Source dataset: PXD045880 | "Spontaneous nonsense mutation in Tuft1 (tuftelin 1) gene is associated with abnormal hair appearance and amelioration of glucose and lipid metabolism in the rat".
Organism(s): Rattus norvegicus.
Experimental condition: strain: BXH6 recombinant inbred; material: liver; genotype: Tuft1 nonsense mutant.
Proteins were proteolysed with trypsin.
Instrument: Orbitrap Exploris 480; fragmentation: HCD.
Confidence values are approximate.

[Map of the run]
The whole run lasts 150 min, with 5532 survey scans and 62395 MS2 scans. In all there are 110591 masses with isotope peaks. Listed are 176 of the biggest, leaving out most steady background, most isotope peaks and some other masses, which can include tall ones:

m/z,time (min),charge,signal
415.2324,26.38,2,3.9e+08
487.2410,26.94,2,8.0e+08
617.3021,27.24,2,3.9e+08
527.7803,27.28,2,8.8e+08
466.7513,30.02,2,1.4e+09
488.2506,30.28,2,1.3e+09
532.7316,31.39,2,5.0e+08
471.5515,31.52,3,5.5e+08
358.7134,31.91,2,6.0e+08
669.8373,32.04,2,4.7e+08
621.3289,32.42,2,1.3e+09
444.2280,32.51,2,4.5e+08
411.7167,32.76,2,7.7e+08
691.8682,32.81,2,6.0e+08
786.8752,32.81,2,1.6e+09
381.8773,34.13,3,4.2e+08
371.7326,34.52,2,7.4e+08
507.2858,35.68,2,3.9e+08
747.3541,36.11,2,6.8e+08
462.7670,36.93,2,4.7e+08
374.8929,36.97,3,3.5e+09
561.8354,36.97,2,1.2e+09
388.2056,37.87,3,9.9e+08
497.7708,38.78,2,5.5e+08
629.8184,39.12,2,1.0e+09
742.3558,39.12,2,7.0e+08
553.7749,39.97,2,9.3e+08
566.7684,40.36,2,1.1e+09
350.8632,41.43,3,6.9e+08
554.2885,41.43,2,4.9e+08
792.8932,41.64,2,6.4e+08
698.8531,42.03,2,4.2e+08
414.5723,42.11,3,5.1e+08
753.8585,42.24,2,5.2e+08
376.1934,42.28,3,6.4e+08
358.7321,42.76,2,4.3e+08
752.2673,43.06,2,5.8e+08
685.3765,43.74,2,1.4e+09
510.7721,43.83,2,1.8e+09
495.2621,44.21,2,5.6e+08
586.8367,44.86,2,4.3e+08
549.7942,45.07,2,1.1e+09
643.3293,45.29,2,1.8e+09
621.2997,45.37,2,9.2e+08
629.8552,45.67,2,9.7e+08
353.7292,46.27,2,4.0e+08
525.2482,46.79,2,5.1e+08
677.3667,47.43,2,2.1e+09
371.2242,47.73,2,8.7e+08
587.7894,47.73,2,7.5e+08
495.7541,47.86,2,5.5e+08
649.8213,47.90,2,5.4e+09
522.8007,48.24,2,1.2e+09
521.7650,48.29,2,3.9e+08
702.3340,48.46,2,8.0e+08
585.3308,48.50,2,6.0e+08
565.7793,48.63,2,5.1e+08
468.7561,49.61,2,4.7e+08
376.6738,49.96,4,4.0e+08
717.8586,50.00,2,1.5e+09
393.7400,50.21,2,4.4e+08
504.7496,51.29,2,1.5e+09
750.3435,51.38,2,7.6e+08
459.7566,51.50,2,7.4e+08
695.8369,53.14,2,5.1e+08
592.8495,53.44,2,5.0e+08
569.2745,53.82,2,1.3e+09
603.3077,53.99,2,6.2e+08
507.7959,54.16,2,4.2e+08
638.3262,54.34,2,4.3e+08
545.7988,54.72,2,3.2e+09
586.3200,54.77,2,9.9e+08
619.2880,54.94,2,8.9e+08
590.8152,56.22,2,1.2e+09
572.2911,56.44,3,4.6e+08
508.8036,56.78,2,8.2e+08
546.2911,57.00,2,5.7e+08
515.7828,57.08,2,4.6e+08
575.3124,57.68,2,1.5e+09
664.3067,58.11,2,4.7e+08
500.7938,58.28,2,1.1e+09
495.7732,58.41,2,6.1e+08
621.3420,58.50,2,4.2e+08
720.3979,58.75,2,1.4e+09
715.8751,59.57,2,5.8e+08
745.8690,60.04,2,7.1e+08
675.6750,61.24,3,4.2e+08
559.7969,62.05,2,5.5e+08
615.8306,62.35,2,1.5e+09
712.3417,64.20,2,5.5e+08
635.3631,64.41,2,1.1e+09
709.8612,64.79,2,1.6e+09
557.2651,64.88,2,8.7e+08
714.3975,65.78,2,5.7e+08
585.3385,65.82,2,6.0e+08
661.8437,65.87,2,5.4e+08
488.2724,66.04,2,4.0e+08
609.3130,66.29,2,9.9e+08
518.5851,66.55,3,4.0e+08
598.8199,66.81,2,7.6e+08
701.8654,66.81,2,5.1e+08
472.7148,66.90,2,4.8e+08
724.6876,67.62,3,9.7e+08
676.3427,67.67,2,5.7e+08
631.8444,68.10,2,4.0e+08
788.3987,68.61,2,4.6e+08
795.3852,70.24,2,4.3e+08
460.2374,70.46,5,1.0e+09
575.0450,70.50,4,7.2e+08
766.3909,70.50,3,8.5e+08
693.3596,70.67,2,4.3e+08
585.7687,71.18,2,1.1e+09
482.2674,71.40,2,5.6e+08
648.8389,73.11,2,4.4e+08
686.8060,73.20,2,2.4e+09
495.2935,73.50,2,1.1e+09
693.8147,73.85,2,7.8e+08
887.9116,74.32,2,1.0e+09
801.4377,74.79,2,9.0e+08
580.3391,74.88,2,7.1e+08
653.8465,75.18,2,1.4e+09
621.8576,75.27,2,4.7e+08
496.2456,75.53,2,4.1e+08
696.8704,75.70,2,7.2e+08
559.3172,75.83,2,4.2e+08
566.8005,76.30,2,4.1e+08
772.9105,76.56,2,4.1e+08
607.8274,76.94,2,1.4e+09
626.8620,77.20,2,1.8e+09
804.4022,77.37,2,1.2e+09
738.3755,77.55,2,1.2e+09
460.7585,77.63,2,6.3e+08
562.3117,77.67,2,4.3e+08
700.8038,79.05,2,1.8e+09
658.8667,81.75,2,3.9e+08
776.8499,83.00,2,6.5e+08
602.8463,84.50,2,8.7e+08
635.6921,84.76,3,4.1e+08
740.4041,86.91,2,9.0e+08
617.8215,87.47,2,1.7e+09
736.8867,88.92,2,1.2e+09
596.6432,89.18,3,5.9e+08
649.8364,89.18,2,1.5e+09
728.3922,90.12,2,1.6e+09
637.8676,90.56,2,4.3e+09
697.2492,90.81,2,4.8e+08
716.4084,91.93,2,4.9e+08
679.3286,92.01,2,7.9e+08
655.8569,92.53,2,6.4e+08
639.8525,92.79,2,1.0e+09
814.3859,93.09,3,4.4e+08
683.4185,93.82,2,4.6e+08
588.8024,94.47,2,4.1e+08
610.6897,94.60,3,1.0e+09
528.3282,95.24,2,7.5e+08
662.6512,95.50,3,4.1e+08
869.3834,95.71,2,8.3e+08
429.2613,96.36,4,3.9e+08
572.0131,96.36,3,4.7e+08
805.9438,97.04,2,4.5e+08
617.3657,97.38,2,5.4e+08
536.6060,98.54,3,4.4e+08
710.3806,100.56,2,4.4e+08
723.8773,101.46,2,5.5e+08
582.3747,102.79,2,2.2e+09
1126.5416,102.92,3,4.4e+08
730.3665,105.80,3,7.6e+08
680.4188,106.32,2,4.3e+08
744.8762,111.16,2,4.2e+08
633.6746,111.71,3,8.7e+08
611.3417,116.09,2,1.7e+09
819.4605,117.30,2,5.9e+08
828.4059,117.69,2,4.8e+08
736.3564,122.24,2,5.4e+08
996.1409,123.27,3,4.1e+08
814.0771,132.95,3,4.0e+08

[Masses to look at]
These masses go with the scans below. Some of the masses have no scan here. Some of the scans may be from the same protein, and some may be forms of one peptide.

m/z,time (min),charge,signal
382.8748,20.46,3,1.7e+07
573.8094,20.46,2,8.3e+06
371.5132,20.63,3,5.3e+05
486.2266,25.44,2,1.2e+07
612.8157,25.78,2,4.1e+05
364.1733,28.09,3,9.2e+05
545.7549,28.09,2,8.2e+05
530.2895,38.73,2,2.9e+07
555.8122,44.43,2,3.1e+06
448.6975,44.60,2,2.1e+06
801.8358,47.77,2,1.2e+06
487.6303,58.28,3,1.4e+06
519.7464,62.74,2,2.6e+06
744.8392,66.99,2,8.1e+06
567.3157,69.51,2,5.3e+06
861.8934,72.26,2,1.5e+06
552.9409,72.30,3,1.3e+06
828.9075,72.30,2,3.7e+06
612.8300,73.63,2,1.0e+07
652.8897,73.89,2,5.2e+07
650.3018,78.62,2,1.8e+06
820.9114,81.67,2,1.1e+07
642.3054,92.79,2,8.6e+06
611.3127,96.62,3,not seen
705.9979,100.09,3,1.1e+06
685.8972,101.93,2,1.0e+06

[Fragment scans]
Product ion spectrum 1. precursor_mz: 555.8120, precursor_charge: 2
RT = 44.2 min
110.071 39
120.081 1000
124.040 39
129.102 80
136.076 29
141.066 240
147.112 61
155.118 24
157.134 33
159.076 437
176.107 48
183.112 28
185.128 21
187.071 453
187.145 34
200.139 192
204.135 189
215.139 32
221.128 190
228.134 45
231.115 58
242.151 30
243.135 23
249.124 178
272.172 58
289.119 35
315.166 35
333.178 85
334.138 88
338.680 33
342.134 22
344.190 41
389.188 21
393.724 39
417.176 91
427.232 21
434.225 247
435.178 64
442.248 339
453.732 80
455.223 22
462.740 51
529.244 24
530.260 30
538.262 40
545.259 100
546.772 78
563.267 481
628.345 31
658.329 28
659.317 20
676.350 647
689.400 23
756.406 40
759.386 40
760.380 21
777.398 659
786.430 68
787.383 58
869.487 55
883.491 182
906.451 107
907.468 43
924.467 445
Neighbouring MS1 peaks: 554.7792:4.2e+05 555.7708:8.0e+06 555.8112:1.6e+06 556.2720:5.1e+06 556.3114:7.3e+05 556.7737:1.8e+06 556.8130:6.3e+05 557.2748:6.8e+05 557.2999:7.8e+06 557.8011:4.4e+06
Annotation: -
Match: not identified

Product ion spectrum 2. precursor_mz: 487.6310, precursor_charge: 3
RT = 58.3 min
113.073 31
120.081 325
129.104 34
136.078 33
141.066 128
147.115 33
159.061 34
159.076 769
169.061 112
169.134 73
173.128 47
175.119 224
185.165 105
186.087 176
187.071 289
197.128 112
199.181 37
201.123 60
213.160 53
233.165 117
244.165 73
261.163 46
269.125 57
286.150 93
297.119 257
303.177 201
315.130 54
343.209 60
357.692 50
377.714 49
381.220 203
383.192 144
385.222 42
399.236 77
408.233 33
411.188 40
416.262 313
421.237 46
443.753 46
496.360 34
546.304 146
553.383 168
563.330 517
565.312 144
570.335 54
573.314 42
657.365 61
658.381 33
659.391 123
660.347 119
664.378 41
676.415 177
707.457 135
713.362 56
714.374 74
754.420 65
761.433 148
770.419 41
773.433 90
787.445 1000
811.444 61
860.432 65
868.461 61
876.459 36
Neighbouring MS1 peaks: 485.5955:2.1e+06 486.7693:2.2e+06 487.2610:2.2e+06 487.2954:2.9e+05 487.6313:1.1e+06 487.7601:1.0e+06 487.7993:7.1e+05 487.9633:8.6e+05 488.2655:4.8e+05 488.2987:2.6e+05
Annotation:
y1: 175.119
y3: 343.209
y7^2+: 377.714
b4: 496.360
b5: 553.383
y5: 570.335
y6: 657.365
b7: 707.457
y7: 754.420
y8: 811.444
Match: RLLLGPGPSNLAPR, probable
Protein: Alanine--glyoxylate aminotransferase (Agxt, P09139)

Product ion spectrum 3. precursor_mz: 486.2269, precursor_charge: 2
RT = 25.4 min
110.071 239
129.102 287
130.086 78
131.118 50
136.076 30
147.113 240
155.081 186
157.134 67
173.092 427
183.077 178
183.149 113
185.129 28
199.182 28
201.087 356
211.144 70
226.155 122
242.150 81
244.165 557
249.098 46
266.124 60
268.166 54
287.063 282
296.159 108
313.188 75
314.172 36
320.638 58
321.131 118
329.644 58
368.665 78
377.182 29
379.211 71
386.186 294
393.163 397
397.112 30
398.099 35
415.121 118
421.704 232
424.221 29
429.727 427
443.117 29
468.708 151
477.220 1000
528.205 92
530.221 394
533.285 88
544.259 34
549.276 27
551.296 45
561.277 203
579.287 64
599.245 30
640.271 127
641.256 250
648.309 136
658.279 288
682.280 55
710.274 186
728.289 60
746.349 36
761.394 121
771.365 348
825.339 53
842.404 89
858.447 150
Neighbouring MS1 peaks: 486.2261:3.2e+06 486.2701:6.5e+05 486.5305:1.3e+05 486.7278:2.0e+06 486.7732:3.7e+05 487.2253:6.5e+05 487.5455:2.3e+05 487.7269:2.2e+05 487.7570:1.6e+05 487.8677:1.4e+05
Annotation:
imm(H): 110.071
y1-H2O: 129.102
y1-NH3: 130.086
y1: 147.113
int AL-CO: 157.134
a2: 173.092
b2-H2O: 183.077
int AL: 185.129
b2: 201.087
y2-H2O: 226.155
int LQ: 242.150
y2: 244.165
int QH: 266.124
int HC(mmts): 287.063
b3-H2O: 296.159
int ALQ: 313.188
b3: 314.172
y5-NH3^2+: 321.131
y5^2+: 329.644
int LQH: 379.211
y6^2+: 386.186
y3: 393.163
int QHC(mmts): 415.121
y7^2+: 421.704
b4-H2O: 424.221
prec-H2O^2+: 477.220
int LQHC(mmts): 528.205
y4: 530.221
a5: 551.296
b5-H2O: 561.277
b5: 579.287
y5-NH3: 641.256
y5: 658.279
b6-H2O: 710.274
b6: 728.289
y6: 771.365
b7: 825.339
y7: 842.404
Match: EALQHC(mmts)PK, secure
Protein: Alanine--glyoxylate aminotransferase (Agxt, P09139)

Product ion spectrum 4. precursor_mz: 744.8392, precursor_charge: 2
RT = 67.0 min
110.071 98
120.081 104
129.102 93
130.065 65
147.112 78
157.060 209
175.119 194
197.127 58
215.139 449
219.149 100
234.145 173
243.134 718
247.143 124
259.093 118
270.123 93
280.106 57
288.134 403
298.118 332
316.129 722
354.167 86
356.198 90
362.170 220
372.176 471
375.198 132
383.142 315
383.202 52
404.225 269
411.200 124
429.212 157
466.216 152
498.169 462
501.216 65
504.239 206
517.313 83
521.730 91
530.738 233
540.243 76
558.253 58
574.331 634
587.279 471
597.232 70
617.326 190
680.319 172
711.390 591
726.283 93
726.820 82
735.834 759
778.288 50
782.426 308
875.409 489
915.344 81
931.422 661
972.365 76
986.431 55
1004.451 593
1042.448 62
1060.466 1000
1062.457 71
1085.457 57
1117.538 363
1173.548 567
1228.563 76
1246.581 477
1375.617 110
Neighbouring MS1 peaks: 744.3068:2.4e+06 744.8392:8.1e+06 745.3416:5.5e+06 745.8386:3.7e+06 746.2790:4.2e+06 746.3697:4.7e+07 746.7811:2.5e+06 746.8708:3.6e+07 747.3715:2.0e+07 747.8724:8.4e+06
Annotation:
imm(H): 110.071
y1: 175.119
a2: 288.134
b2-H2O: 298.118
b2: 316.129
y7^2+: 356.198
y8-NH3^2+: 383.202
y4: 404.225
b3-H2O: 411.200
b3: 429.212
y9^2+: 466.216
y5: 517.313
y10-H2O^2+: 521.730
y10^2+: 530.738
b4-H2O: 540.243
b4: 558.253
y6: 574.331
y11^2+: 587.279
y12^2+: 680.319
y7: 711.390
prec-H2O^2+: 735.834
b6: 778.288
y8: 782.426
b7: 915.344
y9: 931.422
b8: 972.365
y10-H2O: 1042.448
y10: 1060.466
b9: 1085.457
y11: 1173.548
Match: EWIEC(mmts)AHGIGATR, secure
Protein: NADH dehydrogenase [ubiquinone] iron-sulfur protein 5 (rCG_31129, A6IS32)
Another precursor seems to contribute: IEELEEEIEAER (2+, m/z 744.86): b2 243.134, b3 372.176, y3 375.198, y4 504.239, y5 617.326, y7 875.409, y8 1004.451, y9 1117.538, y10 1246.581, y11 1375.617

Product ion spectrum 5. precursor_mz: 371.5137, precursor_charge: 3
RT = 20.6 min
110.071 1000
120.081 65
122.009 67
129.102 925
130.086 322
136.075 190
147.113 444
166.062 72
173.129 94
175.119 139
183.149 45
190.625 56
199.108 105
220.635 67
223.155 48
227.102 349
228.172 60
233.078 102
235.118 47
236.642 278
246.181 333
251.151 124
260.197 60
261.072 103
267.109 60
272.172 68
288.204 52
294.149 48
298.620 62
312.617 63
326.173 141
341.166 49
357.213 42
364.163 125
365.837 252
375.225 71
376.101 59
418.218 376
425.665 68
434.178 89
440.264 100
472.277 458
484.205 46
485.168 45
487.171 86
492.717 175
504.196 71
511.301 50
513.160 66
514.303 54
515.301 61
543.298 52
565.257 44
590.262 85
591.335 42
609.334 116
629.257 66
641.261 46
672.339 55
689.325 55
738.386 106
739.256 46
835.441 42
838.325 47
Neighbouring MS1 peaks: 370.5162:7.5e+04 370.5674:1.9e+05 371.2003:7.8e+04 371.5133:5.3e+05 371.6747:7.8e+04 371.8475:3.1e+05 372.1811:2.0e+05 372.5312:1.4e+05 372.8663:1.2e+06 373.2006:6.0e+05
Annotation:
imm(H): 110.071
y1-H2O: 129.102
y1-NH3: 130.086
y1: 147.113
int PE-CO: 199.108
int PE: 227.102
y2-H2O: 228.172
int HP: 235.118
y4^2+: 236.642
y2: 246.181
b2-NH3: 261.072
int EH: 267.109
b5-NH3^2+: 312.617
int PEV: 326.173
y3-H2O: 357.213
int PEH: 364.163
prec-NH3^3+: 365.837
y3: 375.225
int C(mmts)PE: 376.101
y7^2+: 418.218
b7-NH3^2+: 425.665
b7^2+: 434.178
y4: 472.277
y8-NH3^2+: 484.205
b4-NH3: 487.171
y8^2+: 492.717
b4: 504.196
int C(mmts)PEH: 513.160
int PEHPE: 590.262
y5: 609.334
b5: 641.261
int PEHPEV: 689.325
y6: 738.386
Match: KC(mmts)PEHPEVK, secure
Protein: Ubiquitin carboxyl-terminal hydrolase 16 (Usp16, Q2KJ09)

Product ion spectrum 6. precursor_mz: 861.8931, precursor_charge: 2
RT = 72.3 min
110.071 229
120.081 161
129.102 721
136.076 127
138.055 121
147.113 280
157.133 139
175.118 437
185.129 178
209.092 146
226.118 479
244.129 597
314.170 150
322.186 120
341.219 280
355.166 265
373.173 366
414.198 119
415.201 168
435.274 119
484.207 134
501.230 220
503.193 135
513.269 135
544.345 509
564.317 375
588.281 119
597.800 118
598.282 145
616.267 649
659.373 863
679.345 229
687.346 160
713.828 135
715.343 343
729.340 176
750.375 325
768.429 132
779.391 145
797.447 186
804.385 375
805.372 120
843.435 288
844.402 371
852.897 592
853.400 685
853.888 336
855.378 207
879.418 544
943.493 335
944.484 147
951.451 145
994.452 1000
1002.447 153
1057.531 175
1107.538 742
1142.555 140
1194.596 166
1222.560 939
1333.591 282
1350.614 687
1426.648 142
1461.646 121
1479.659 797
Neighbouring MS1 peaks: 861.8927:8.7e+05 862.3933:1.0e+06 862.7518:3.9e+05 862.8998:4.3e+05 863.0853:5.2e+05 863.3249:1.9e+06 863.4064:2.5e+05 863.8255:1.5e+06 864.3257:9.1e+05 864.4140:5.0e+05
Annotation:
imm(F): 120.081
y1: 175.118
b2-H2O: 226.118
b2: 244.129
y2: 322.186
b3-H2O: 355.166
b3: 373.173
y3: 435.274
b4-NH3: 484.207
b4: 501.230
y4: 564.317
b5: 616.267
y5: 679.345
b6: 729.340
y6: 750.375
y13^2+: 804.385
prec-H2O^2+: 852.897
prec-H2O^2+ iso1: 853.400
y7: 879.418
y8: 994.452
y9: 1107.538
y10: 1222.560
y11-NH3: 1333.591
y11: 1350.614
y12-H2O: 1461.646
y12: 1479.659
Match: DKEQDLDEADELFR, secure
Protein: Cytochrome P450 family 8 subfamily B member 1 (Cyp8b1, G3V8J2)

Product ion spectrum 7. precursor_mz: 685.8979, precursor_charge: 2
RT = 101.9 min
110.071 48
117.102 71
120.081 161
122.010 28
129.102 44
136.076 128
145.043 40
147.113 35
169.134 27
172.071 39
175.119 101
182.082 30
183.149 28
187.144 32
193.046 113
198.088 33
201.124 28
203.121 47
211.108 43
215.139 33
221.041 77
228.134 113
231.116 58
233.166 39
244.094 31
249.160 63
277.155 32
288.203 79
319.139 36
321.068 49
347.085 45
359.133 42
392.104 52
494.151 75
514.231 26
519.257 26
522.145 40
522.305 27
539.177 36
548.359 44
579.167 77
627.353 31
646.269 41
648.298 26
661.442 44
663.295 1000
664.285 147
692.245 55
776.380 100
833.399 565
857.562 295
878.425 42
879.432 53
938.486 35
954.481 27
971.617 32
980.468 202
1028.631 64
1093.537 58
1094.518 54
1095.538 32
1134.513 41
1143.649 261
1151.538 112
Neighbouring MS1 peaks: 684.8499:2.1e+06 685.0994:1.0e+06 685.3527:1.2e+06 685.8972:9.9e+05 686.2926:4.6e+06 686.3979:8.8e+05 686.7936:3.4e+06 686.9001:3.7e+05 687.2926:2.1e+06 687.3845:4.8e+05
Annotation:
imm(F): 120.081
y1: 175.119
b2-NH3: 211.108
b2: 228.134
b5: 514.231
y4: 548.359
y11-H2O^2+: 627.353
y5: 661.442
y7: 857.562
y8: 971.617
y9: 1028.631
y10: 1143.649
Match: VQDGNPVILLFR, secure
Protein: Aladin WD repeat nucleoporin (Aaas, A0ABK0LBY3)

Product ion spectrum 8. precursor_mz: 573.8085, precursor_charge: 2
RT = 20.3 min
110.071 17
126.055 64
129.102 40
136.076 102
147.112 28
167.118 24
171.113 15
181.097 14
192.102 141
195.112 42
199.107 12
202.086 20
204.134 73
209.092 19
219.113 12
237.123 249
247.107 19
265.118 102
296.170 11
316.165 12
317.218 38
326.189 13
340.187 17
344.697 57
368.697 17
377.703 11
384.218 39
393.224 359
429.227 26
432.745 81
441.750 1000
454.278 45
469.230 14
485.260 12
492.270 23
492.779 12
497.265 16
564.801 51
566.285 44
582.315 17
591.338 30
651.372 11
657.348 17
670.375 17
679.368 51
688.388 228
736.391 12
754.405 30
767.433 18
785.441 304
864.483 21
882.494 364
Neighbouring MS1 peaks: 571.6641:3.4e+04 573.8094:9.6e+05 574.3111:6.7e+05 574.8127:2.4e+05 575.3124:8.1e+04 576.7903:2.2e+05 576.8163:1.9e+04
Annotation:
imm(H): 110.071
y1-H2O: 129.102
imm(Y): 136.076
y1: 147.112
int PP-CO: 167.118
int LG: 171.113
int TP-H2O: 181.097
int PP: 195.112
int TP: 199.107
y2: 204.134
a2: 237.123
b2-H2O: 247.107
b2: 265.118
y5^2+: 296.170
y3: 317.218
y6^2+: 344.697
y7^2+: 393.224
int PPPH: 429.227
y8^2+: 441.750
y4: 454.278
int PPHH: 469.230
int PHHL: 485.260
y9^2+: 492.270
prec-H2O^2+: 564.801
int PPPHH: 566.285
int PPHHL: 582.315
y5: 591.338
int PPPHHL: 679.368
y6: 688.388
y7: 785.441
y8: 882.494
Match: YTPPPHHLGK, secure
Protein: NADH dehydrogenase [ubiquinone] iron-sulfur protein 5 (rCG_31129, A6IS32)

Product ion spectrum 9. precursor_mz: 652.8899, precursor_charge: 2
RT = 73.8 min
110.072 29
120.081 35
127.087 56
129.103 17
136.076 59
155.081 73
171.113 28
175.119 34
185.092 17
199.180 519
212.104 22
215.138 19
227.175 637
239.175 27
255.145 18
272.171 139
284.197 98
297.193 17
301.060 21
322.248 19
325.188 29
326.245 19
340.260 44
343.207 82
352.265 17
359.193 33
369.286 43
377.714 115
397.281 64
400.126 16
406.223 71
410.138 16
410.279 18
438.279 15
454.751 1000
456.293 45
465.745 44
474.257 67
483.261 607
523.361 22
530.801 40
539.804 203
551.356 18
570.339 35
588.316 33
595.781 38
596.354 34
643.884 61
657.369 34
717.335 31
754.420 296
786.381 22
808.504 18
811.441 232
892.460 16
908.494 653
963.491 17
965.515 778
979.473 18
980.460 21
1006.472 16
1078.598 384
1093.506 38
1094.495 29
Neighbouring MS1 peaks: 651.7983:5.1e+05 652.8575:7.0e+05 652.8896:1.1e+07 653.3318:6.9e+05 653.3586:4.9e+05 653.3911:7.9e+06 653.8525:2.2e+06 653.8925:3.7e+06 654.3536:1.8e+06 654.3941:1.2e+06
Compared with scan 2, the neutral mass is about 156.11 Da lighter. Shared peaks include scan 2's y1, y3, y5, y6, y7, y7^2+ and y8. Shifted by that mass: that scan's b4 to 340.260 (b3 here), b5 to 397.281 (b4 here), b7 to 551.356 (b6 here).
Annotation:
int GP-CO: 127.087
int GP: 155.081
int LG: 171.113
y1: 175.119
int PS: 185.092
a2: 199.180
int GPG: 212.104
b2: 227.175
y2-NH3: 255.145
y2: 272.171
int LLG: 284.197
b3-H2O: 322.248
int LGPG: 325.188
b3: 340.260
y3: 343.207
a4: 369.286
y7^2+: 377.714
b4: 397.281
y8^2+: 406.223
y4-H2O: 438.279
y9^2+: 454.751
y4: 456.293
y10-H2O^2+: 474.257
y10^2+: 483.261
a6: 523.361
y11-H2O^2+: 530.801
y11^2+: 539.804
b6: 551.356
y5: 570.339
prec-H2O^2+: 643.884
y6: 657.369
y7: 754.420
y8: 811.441
y9: 908.494
y10: 965.515
y11: 1078.598
Match: LLLGPGPSNLAPR, secure
Protein: Alanine--glyoxylate aminotransferase (Agxt, P09139)

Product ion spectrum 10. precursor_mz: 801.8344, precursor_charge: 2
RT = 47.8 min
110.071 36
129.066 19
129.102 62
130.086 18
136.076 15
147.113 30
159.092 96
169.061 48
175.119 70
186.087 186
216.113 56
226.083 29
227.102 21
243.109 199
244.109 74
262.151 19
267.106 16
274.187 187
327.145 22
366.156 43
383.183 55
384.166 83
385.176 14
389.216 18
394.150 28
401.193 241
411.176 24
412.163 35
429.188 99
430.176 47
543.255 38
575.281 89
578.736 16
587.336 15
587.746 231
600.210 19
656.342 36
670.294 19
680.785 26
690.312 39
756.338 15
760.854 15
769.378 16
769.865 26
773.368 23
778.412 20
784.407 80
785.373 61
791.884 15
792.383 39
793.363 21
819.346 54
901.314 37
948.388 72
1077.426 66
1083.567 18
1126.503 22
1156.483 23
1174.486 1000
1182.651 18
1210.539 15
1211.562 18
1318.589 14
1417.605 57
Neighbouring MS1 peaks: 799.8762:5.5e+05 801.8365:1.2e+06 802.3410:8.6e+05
Annotation:
imm(W): 159.092
b2-NH3: 169.061
y1: 175.119
b2: 186.087
int GW-CO: 216.113
b3-NH3: 226.083
int PE: 227.102
b3: 243.109
int GW: 244.109
y2: 274.187
y3: 389.216
a4: 401.193
b4-H2O: 411.176
b4-NH3: 412.163
b4: 429.188
y5: 575.281
y10-H2O^2+: 578.736
y10^2+: 587.746
y11^2+: 680.785
y6: 690.312
y7: 819.346
y8: 948.388
y9: 1077.426
y10-H2O: 1156.483
y10: 1174.486
Match: GQGWPEEEDGEDVR, secure
Protein: Myosin light chain kinase, smooth muscle (Mylk, D3ZFU9)

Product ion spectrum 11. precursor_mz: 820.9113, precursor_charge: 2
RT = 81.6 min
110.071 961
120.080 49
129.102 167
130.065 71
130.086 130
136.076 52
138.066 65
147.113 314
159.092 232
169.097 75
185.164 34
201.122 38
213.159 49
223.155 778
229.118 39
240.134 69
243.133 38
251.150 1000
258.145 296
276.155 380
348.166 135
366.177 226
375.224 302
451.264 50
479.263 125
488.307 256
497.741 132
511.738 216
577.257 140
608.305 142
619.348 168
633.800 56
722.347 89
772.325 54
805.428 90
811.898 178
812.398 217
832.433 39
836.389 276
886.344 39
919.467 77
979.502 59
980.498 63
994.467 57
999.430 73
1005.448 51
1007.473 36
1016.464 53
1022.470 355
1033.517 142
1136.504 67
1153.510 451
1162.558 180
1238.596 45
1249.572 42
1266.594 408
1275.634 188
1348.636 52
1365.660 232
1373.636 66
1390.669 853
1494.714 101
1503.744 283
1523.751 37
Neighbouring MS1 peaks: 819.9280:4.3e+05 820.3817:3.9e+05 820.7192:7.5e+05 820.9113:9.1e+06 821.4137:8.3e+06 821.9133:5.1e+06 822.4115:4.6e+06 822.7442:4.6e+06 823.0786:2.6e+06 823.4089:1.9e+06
Annotation:
imm(H): 110.071
y1-H2O: 129.102
y1-NH3: 130.086
y1: 147.113
imm(W): 159.092
int LV-CO: 185.164
int LD-CO: 201.122
int LV: 213.159
a2: 223.155
int LD: 229.118
int LE: 243.133
b2: 251.150
y2-H2O: 258.145
y2: 276.155
b3-H2O: 348.166
b3: 366.177
y3: 375.224
a4: 451.264
b4: 479.263
y4: 488.307
b8^2+: 511.738
b9^2+: 577.257
b5: 608.305
y5: 619.348
b10^2+: 633.800
b6: 722.347
y6: 805.428
prec-H2O^2+: 811.898
prec-NH3^2+: 812.398
b7: 836.389
y7: 919.467
a8: 994.467
b8-NH3: 1005.448
b8: 1022.470
y8: 1033.517
b9: 1153.510
y9: 1162.558
a10: 1238.596
b10-NH3: 1249.572
b10: 1266.594
y10: 1275.634
b11-NH3: 1348.636
b11: 1365.660
y11-NH3: 1373.636
y11: 1390.669
b12: 1494.714
y12: 1503.744
Match: HLDLENNWMLVEK, secure
Protein: Adenosine kinase (Adk, Q64640)

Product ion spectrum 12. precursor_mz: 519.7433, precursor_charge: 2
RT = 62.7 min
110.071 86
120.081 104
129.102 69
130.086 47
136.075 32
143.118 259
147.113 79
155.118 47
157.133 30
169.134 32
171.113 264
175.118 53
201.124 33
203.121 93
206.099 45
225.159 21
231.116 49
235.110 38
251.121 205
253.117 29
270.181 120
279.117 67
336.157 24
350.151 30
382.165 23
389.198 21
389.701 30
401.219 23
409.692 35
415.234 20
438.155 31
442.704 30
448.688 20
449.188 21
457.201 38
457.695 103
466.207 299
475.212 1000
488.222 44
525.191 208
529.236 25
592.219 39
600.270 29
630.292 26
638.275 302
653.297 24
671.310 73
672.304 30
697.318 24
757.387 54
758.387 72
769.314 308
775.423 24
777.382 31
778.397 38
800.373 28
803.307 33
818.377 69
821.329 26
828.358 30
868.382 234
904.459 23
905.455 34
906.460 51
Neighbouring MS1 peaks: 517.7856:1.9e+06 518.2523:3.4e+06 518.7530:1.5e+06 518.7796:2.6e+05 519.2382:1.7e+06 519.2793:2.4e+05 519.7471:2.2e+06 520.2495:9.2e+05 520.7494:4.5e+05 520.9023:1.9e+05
Annotation:
a2: 143.118
b2: 171.113
y1: 175.118
b3: 270.181
b4: 401.219
y3: 438.155
y4: 525.191
y5: 638.275
y6: 769.314
y7: 868.382
Match: AVVMISC(mmts)NR, probable
Protein: Cation-dependent mannose-6-phosphate receptor (M6pr, Q6AY20)

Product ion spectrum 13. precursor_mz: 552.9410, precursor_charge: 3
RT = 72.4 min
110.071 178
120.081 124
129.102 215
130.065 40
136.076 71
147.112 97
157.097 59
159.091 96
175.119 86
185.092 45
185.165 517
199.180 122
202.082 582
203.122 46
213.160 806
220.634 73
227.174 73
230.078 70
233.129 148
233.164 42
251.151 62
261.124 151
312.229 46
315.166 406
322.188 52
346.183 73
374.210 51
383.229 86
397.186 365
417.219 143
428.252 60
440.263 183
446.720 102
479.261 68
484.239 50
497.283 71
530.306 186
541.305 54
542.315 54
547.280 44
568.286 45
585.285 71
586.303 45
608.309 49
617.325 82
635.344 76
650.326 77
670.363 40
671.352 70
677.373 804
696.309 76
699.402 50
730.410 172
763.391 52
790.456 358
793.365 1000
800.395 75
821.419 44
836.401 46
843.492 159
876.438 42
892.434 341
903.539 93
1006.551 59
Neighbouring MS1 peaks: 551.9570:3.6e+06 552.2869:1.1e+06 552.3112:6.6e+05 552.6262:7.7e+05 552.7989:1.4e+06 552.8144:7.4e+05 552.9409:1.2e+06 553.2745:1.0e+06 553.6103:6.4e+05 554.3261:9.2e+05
Relative to scan 11, this peptide measures about 15.99 Da heavier. The peaks in common include scan 11's b2, b4, b5, b7 and y1. Shifted by that mass: that scan's y5 to 635.344, y6 to 821.419.
Annotation:
imm(H): 110.071
y1-H2O: 129.102
y1: 147.112
imm(W): 159.091
b2: 251.151
b4: 479.261
b5: 608.309
y5-H2O: 617.325
y5: 635.344
y6: 821.419
b7: 836.401
Match: HLDLENNWM(ox)LVEK, probable
Protein: Adenosine kinase (Adk, Q64640)
Another precursor seems to contribute: SNLIFLAGNR (2+, m/z 552.81): y1 175.119, b2 202.082, b3 315.166, y3 346.183, y4 417.219, b4 428.252, y5 530.306, y6 677.373, y7 790.456, y8 903.539

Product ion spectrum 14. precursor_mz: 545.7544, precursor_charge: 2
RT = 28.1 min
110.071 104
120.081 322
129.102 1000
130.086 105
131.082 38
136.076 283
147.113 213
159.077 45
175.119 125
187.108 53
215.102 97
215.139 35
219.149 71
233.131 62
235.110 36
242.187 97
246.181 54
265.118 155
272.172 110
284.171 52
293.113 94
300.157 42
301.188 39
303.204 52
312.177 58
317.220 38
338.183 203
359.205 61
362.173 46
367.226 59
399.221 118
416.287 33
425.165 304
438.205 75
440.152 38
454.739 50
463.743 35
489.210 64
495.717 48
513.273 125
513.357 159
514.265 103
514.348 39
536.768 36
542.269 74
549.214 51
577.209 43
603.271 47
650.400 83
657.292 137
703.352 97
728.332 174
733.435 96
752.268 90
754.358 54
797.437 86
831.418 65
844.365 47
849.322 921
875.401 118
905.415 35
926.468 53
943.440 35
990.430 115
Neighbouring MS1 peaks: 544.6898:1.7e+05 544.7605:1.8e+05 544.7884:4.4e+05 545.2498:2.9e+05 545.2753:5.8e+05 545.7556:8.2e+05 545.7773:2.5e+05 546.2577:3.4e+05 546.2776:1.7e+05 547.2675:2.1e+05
Annotation:
y1: 175.119
b2: 242.187
y2: 272.172
y3: 359.205
y7^2+: 425.165
y8^2+: 489.210
y5: 603.271
y6: 752.268
y7: 849.322
Match: LKPC(mmts)EDSPR, secure
Protein: Myosin light chain kinase, smooth muscle (Mylk, D3ZFU9)

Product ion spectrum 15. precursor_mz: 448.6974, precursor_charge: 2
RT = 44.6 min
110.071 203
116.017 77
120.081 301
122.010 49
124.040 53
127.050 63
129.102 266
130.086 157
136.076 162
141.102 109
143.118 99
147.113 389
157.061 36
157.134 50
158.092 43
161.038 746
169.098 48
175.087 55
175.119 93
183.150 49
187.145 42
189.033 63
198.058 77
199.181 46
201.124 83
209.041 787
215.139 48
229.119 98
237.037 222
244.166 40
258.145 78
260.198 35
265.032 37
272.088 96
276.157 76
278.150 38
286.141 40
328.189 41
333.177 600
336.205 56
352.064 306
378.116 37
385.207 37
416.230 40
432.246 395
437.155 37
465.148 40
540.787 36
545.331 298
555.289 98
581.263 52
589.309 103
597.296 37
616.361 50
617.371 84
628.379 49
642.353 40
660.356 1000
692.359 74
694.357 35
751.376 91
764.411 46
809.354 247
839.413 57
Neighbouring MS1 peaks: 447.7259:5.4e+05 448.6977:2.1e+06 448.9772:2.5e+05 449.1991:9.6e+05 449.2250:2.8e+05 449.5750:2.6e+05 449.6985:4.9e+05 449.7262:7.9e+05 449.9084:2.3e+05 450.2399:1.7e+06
Annotation:
y1-H2O: 129.102
y1-NH3: 130.086
y1: 147.113
int DL-CO: 201.124
a2: 209.041
int DL: 229.119
b2: 237.037
y2-H2O: 258.145
int C(mmts)D: 265.032
y2: 276.157
int VGE: 286.141
int DLV: 328.189
y3: 333.177
b3: 352.064
int C(mmts)DL: 378.116
int DLVG: 385.207
y4: 432.246
a4: 437.155
b4: 465.148
y5: 545.331
y6: 660.356
y7: 809.354
Match: SC(mmts)DLVGEK, secure
Protein: Cation-dependent mannose-6-phosphate receptor (M6pr, Q6AY20)

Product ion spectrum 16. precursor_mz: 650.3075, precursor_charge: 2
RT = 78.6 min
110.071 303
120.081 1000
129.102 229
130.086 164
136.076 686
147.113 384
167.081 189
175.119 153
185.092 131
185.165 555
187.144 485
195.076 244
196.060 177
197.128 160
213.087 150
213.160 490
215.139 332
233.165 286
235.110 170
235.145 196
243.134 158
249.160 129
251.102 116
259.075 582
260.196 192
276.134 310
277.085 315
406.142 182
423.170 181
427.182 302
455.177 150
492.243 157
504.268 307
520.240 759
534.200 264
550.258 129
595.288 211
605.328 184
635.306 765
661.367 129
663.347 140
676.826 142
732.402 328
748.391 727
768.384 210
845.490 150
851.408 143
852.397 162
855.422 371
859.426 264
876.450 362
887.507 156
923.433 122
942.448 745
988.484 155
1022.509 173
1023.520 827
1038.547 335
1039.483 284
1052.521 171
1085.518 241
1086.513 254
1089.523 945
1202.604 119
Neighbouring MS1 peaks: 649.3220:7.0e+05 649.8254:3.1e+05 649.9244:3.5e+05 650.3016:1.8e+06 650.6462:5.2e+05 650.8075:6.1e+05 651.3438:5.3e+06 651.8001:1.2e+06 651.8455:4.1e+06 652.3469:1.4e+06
Annotation:
imm(F): 120.081
y1-H2O: 129.102
y1-NH3: 130.086
y1: 147.113
b2-CH4SO: 213.087
b2-H2O: 259.075
y2: 260.196
b2: 277.085
b3-H2O: 406.142
int M(ox)FQ: 423.170
y4: 504.268
b4-H2O: 534.200
y5: 635.306
y6: 748.391
y7-NH3: 859.426
y7: 876.450
y8: 1023.520
Match: EM(ox)FQIMDEIK, secure
Protein: Alanine--glyoxylate aminotransferase (Agxt, P09139)

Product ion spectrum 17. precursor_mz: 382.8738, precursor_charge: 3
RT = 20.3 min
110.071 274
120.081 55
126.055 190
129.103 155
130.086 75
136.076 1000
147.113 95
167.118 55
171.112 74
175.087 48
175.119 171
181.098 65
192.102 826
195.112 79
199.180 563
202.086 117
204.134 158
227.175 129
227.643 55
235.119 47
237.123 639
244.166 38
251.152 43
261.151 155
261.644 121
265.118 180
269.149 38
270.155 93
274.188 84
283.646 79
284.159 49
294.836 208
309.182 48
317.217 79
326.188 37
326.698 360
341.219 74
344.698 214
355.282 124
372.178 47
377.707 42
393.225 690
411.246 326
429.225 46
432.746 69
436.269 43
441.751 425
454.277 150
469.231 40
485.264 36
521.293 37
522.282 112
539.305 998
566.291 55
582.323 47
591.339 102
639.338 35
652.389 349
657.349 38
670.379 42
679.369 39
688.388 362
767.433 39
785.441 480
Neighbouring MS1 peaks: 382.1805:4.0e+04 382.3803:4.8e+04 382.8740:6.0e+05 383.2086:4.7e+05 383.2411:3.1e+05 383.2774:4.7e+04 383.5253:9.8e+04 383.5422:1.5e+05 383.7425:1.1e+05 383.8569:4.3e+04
The same neutral mass as scan 8, in a different charge state and at about the same time. Recurring here: scan 8's y3, y4, y5, y6, y6^2+, y7, y7^2+ and y8^2+.
Annotation:
imm(H): 110.071
y1-H2O: 129.103
y1-NH3: 130.086
imm(Y): 136.076
y1: 147.113
int PP-CO: 167.118
int LG: 171.112
int PP: 195.112
y2: 204.134
y4^2+: 227.643
int PH: 235.119
a2: 237.123
int HL: 251.152
b2: 265.118
y8^3+: 294.836
y3: 317.217
y6^2+: 344.698
int PHH: 372.178
y7^2+: 393.225
int PPPH: 429.225
y4-H2O: 436.269
y8^2+: 441.751
y4: 454.277
int PPHH: 469.231
int PHHL: 485.264
y5: 591.339
int PPHHLG: 639.338
int PPPHHL: 679.369
y6: 688.388
y7: 785.441
Match: YTPPPHHLGK, secure
Protein: NADH dehydrogenase [ubiquinone] iron-sulfur protein 5 (rCG_31129, A6IS32)

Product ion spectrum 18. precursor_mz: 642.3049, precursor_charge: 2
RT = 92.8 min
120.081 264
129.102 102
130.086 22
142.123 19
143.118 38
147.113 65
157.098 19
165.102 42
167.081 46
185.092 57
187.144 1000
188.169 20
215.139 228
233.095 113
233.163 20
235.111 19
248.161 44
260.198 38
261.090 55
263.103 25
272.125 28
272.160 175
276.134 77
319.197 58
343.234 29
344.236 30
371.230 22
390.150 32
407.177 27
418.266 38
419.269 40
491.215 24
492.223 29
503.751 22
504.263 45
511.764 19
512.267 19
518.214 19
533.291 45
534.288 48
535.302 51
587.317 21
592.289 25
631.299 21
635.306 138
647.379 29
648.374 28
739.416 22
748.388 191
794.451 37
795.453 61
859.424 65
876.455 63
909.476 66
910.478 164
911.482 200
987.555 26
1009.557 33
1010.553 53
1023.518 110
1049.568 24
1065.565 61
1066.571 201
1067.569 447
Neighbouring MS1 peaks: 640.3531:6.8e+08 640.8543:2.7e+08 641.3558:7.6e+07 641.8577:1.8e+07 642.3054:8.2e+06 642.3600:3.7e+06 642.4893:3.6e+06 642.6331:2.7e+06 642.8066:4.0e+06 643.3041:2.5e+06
Relative to scan 16, the neutral mass is about 16.01 Da lighter. The peaks in common include scan 16's y1, y2, y4, y5, y6, y7 and y8.
Annotation:
imm(F): 120.081
y1-H2O: 129.102
y1-NH3: 130.086
y1: 147.113
a2: 233.095
y2: 260.198
b2: 261.090
y3-H2O: 371.230
b3-H2O: 390.150
int MFQ: 407.177
y8-NH3^2+: 503.751
y4: 504.263
y8^2+: 512.267
b4-H2O: 518.214
b5-H2O: 631.299
y5: 635.306
y6: 748.388
y7-NH3: 859.424
y7: 876.455
y8: 1023.518
Match: EMFQIMDEIK, secure
Protein: Alanine--glyoxylate aminotransferase (Agxt, P09139)

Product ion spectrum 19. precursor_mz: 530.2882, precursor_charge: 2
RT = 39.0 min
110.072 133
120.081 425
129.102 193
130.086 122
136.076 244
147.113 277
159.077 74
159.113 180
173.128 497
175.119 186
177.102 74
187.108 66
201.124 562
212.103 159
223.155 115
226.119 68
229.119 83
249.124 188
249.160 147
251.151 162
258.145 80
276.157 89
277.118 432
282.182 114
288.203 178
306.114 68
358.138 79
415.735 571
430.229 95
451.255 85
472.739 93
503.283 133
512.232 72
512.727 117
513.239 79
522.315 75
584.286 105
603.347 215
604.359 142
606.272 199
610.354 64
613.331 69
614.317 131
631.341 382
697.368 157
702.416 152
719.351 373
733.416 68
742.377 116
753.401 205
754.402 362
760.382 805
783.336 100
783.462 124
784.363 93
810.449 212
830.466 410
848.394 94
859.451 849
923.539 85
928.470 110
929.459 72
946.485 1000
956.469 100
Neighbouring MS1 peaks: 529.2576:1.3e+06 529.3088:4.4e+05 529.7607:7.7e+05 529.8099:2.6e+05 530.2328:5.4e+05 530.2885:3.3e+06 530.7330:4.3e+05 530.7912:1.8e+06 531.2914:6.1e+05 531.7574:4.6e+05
Annotation:
y1-H2O: 129.102
y1-NH3: 130.086
y1: 147.113
int SV-CO: 159.113
a2: 173.128
int SV: 187.108
b2: 201.124
int VE: 229.119
y2-H2O: 258.145
y2: 276.157
b3-H2O: 282.182
y7^2+: 430.229
y4: 503.283
y5-H2O: 613.331
y5-NH3: 614.317
y5: 631.341
y6-H2O: 742.377
y6: 760.382
y7: 859.451
y8-H2O: 928.470
y8-NH3: 929.459
y8: 946.485
Match: LSVEQNLEK, secure
Protein: Cytochrome P450 family 8 subfamily B member 1 (Cyp8b1, G3V8J2)

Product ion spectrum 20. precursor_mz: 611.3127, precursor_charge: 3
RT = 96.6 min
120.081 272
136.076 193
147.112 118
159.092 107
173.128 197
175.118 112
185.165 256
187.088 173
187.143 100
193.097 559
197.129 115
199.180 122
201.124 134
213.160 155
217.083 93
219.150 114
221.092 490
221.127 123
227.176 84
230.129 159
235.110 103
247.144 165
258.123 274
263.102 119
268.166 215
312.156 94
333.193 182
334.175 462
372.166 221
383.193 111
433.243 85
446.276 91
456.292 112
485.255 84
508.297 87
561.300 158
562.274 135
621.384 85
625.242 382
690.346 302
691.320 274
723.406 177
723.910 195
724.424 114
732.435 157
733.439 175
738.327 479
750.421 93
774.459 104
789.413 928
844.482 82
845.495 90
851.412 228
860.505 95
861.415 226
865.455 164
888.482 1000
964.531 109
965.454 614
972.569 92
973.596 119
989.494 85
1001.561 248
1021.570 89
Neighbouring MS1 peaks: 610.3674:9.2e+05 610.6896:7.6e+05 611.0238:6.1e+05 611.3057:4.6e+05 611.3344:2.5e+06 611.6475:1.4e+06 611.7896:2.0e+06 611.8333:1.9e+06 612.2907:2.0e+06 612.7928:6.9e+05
Annotation:
imm(W): 159.092
y1: 175.118
b2: 217.083
b3-H2O: 312.156
b4-H2O: 383.193
y4: 562.274
y5: 691.320
y7: 861.415
y8: 989.494
Match: ESLALISEQGLENSWR, probable
Protein: Alanine--glyoxylate aminotransferase (Agxt, P09139)
Another precursor seems to contribute: GYIVVEDLWK (2+, m/z 611.33): y1 147.112, b2 221.092, y2 333.193, b3 334.175, b4 433.243, y3 446.276, y5 690.346, y6 789.413, y7 888.482

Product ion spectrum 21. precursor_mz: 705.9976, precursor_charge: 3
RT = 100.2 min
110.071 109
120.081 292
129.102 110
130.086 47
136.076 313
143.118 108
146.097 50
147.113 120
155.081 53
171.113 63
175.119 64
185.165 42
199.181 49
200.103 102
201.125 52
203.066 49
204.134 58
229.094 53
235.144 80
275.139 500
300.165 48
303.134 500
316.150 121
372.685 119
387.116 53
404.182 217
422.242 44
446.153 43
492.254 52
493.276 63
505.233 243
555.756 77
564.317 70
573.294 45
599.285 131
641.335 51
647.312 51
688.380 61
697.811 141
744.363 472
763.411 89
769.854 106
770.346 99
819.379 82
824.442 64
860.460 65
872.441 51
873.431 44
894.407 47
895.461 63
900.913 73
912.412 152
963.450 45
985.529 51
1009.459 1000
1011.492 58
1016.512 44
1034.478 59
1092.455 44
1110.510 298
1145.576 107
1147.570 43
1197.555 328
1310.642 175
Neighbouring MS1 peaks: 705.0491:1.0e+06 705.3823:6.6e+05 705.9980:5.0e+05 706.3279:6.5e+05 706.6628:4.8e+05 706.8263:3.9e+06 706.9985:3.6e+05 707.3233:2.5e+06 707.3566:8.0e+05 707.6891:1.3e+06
Annotation:
imm(H): 110.071
y1-H2O: 129.102
y1-NH3: 130.086
imm(Y): 136.076
y1: 147.113
b2: 203.066
y2: 204.134
b3: 316.150
y11^2+: 573.294
y14^2+: 769.854
y15^2+: 819.379
y8: 824.442
y9: 895.461
y16^2+: 900.913
y11: 1145.576
Match: SDIYVC(mmts)MISYAHNVAAQGK, secure
Protein: Rab GDP dissociation inhibitor alpha (Gdi1, P50398)

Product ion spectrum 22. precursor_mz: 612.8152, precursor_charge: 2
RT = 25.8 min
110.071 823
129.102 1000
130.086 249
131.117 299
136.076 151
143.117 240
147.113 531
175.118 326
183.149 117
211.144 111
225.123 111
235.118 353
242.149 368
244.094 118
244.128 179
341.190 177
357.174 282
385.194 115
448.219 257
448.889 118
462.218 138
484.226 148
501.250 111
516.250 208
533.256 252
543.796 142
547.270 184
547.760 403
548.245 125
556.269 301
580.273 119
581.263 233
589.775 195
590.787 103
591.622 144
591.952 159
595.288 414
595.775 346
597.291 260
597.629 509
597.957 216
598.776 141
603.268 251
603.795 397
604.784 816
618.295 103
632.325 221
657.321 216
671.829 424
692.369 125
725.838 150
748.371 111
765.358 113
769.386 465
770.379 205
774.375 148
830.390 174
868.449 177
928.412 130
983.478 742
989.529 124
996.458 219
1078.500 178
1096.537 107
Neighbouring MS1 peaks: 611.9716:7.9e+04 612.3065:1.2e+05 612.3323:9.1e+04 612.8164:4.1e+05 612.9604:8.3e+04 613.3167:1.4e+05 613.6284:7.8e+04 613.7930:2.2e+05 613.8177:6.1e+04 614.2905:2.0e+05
Annotation:
imm(H): 110.071
y1-H2O: 129.102
y1-NH3: 130.086
y1: 147.113
b2-NH3: 225.123
b2: 242.149
b3: 357.174
y7^2+: 385.194
y4: 462.218
y5: 533.256
y10-H2O^2+: 547.270
y10-NH3^2+: 547.760
y10^2+: 556.269
y6: 632.325
b6: 692.369
y7: 769.386
y8: 868.449
y9: 983.478
b10: 1078.500
Match: LQDVHVAEGEK, secure
Protein: Myosin light chain kinase, smooth muscle (Mylk, D3ZFU9)

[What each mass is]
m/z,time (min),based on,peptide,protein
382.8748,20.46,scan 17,YTPPPHHLGK,NADH dehydrogenase [ubiquinone] iron-sulfur protein 5 (A6IS32)
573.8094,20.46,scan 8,YTPPPHHLGK,NADH dehydrogenase [ubiquinone] iron-sulfur protein 5 (A6IS32)
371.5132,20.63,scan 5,KC(mmts)PEHPEVK,Usp16
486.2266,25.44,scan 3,EALQHC(mmts)PK,Agxt
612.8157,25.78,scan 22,LQDVHVAEGEK,Mylk
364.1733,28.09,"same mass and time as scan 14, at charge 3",LKPC(mmts)EDSPR,Mylk
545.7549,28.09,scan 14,LKPC(mmts)EDSPR,Mylk
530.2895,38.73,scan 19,LSVEQNLEK,Cyp8b1
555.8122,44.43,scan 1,unknown,-
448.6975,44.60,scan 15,SC(mmts)DLVGEK,M6pr
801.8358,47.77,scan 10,GQGWPEEEDGEDVR,Mylk
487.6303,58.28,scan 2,RLLLGPGPSNLAPR,Agxt
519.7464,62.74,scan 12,AVVMISC(mmts)NR,M6pr
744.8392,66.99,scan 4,EWIEC(mmts)AHGIGATR,NADH dehydrogenase [ubiquinone] iron-sulfur protein 5 (A6IS32)
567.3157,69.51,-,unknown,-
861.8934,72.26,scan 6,DKEQDLDEADELFR,Cyp8b1
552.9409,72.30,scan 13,HLDLENNWM(ox)LVEK,Adk
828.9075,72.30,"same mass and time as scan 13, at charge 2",HLDLENNWM(ox)LVEK,Adk
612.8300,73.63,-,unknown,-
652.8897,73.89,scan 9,LLLGPGPSNLAPR,Agxt
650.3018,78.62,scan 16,EM(ox)FQIMDEIK,Agxt
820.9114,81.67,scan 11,HLDLENNWMLVEK,Adk
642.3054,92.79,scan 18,EMFQIMDEIK,Agxt
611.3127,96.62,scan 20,ESLALISEQGLENSWR,Agxt
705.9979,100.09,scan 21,SDIYVC(mmts)MISYAHNVAAQGK,Gdi1
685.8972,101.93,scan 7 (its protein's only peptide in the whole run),VQDGNPVILLFR,Aaas (rests on one peptide)

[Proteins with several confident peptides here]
- Scans 2, 3, 9, 16, 18 and 20: 5 peptides of Alanine--glyoxylate aminotransferase (Agxt, P09139). These scans cover residues 45-58, 74-83, 296-311 and 404-411 of its 414 residues.
- Scans 4, 8 and 17: 2 peptides of NADH dehydrogenase [ubiquinone] iron-sulfur protein 5 (rCG_31129, A6IS32). These scans cover residues 79-91 and 132-141 of its 146 residues.
- Scans 6 and 19: 2 peptides of Cytochrome P450 family 8 subfamily B member 1 (Cyp8b1, G3V8J2). These scans cover residues 189-202 and 238-246 of its 551 residues.
- Scans 10, 14 and 22: 3 peptides of Myosin light chain kinase, smooth muscle (Mylk, D3ZFU9). These scans cover residues 320-328, 853-866 and 1147-1157 of its 1961 residues.
- Scans 12 and 15: 2 peptides of Cation-dependent mannose-6-phosphate receptor (M6pr, Q6AY20). These scans cover residues 32-39 and 140-148 of its 278 residues.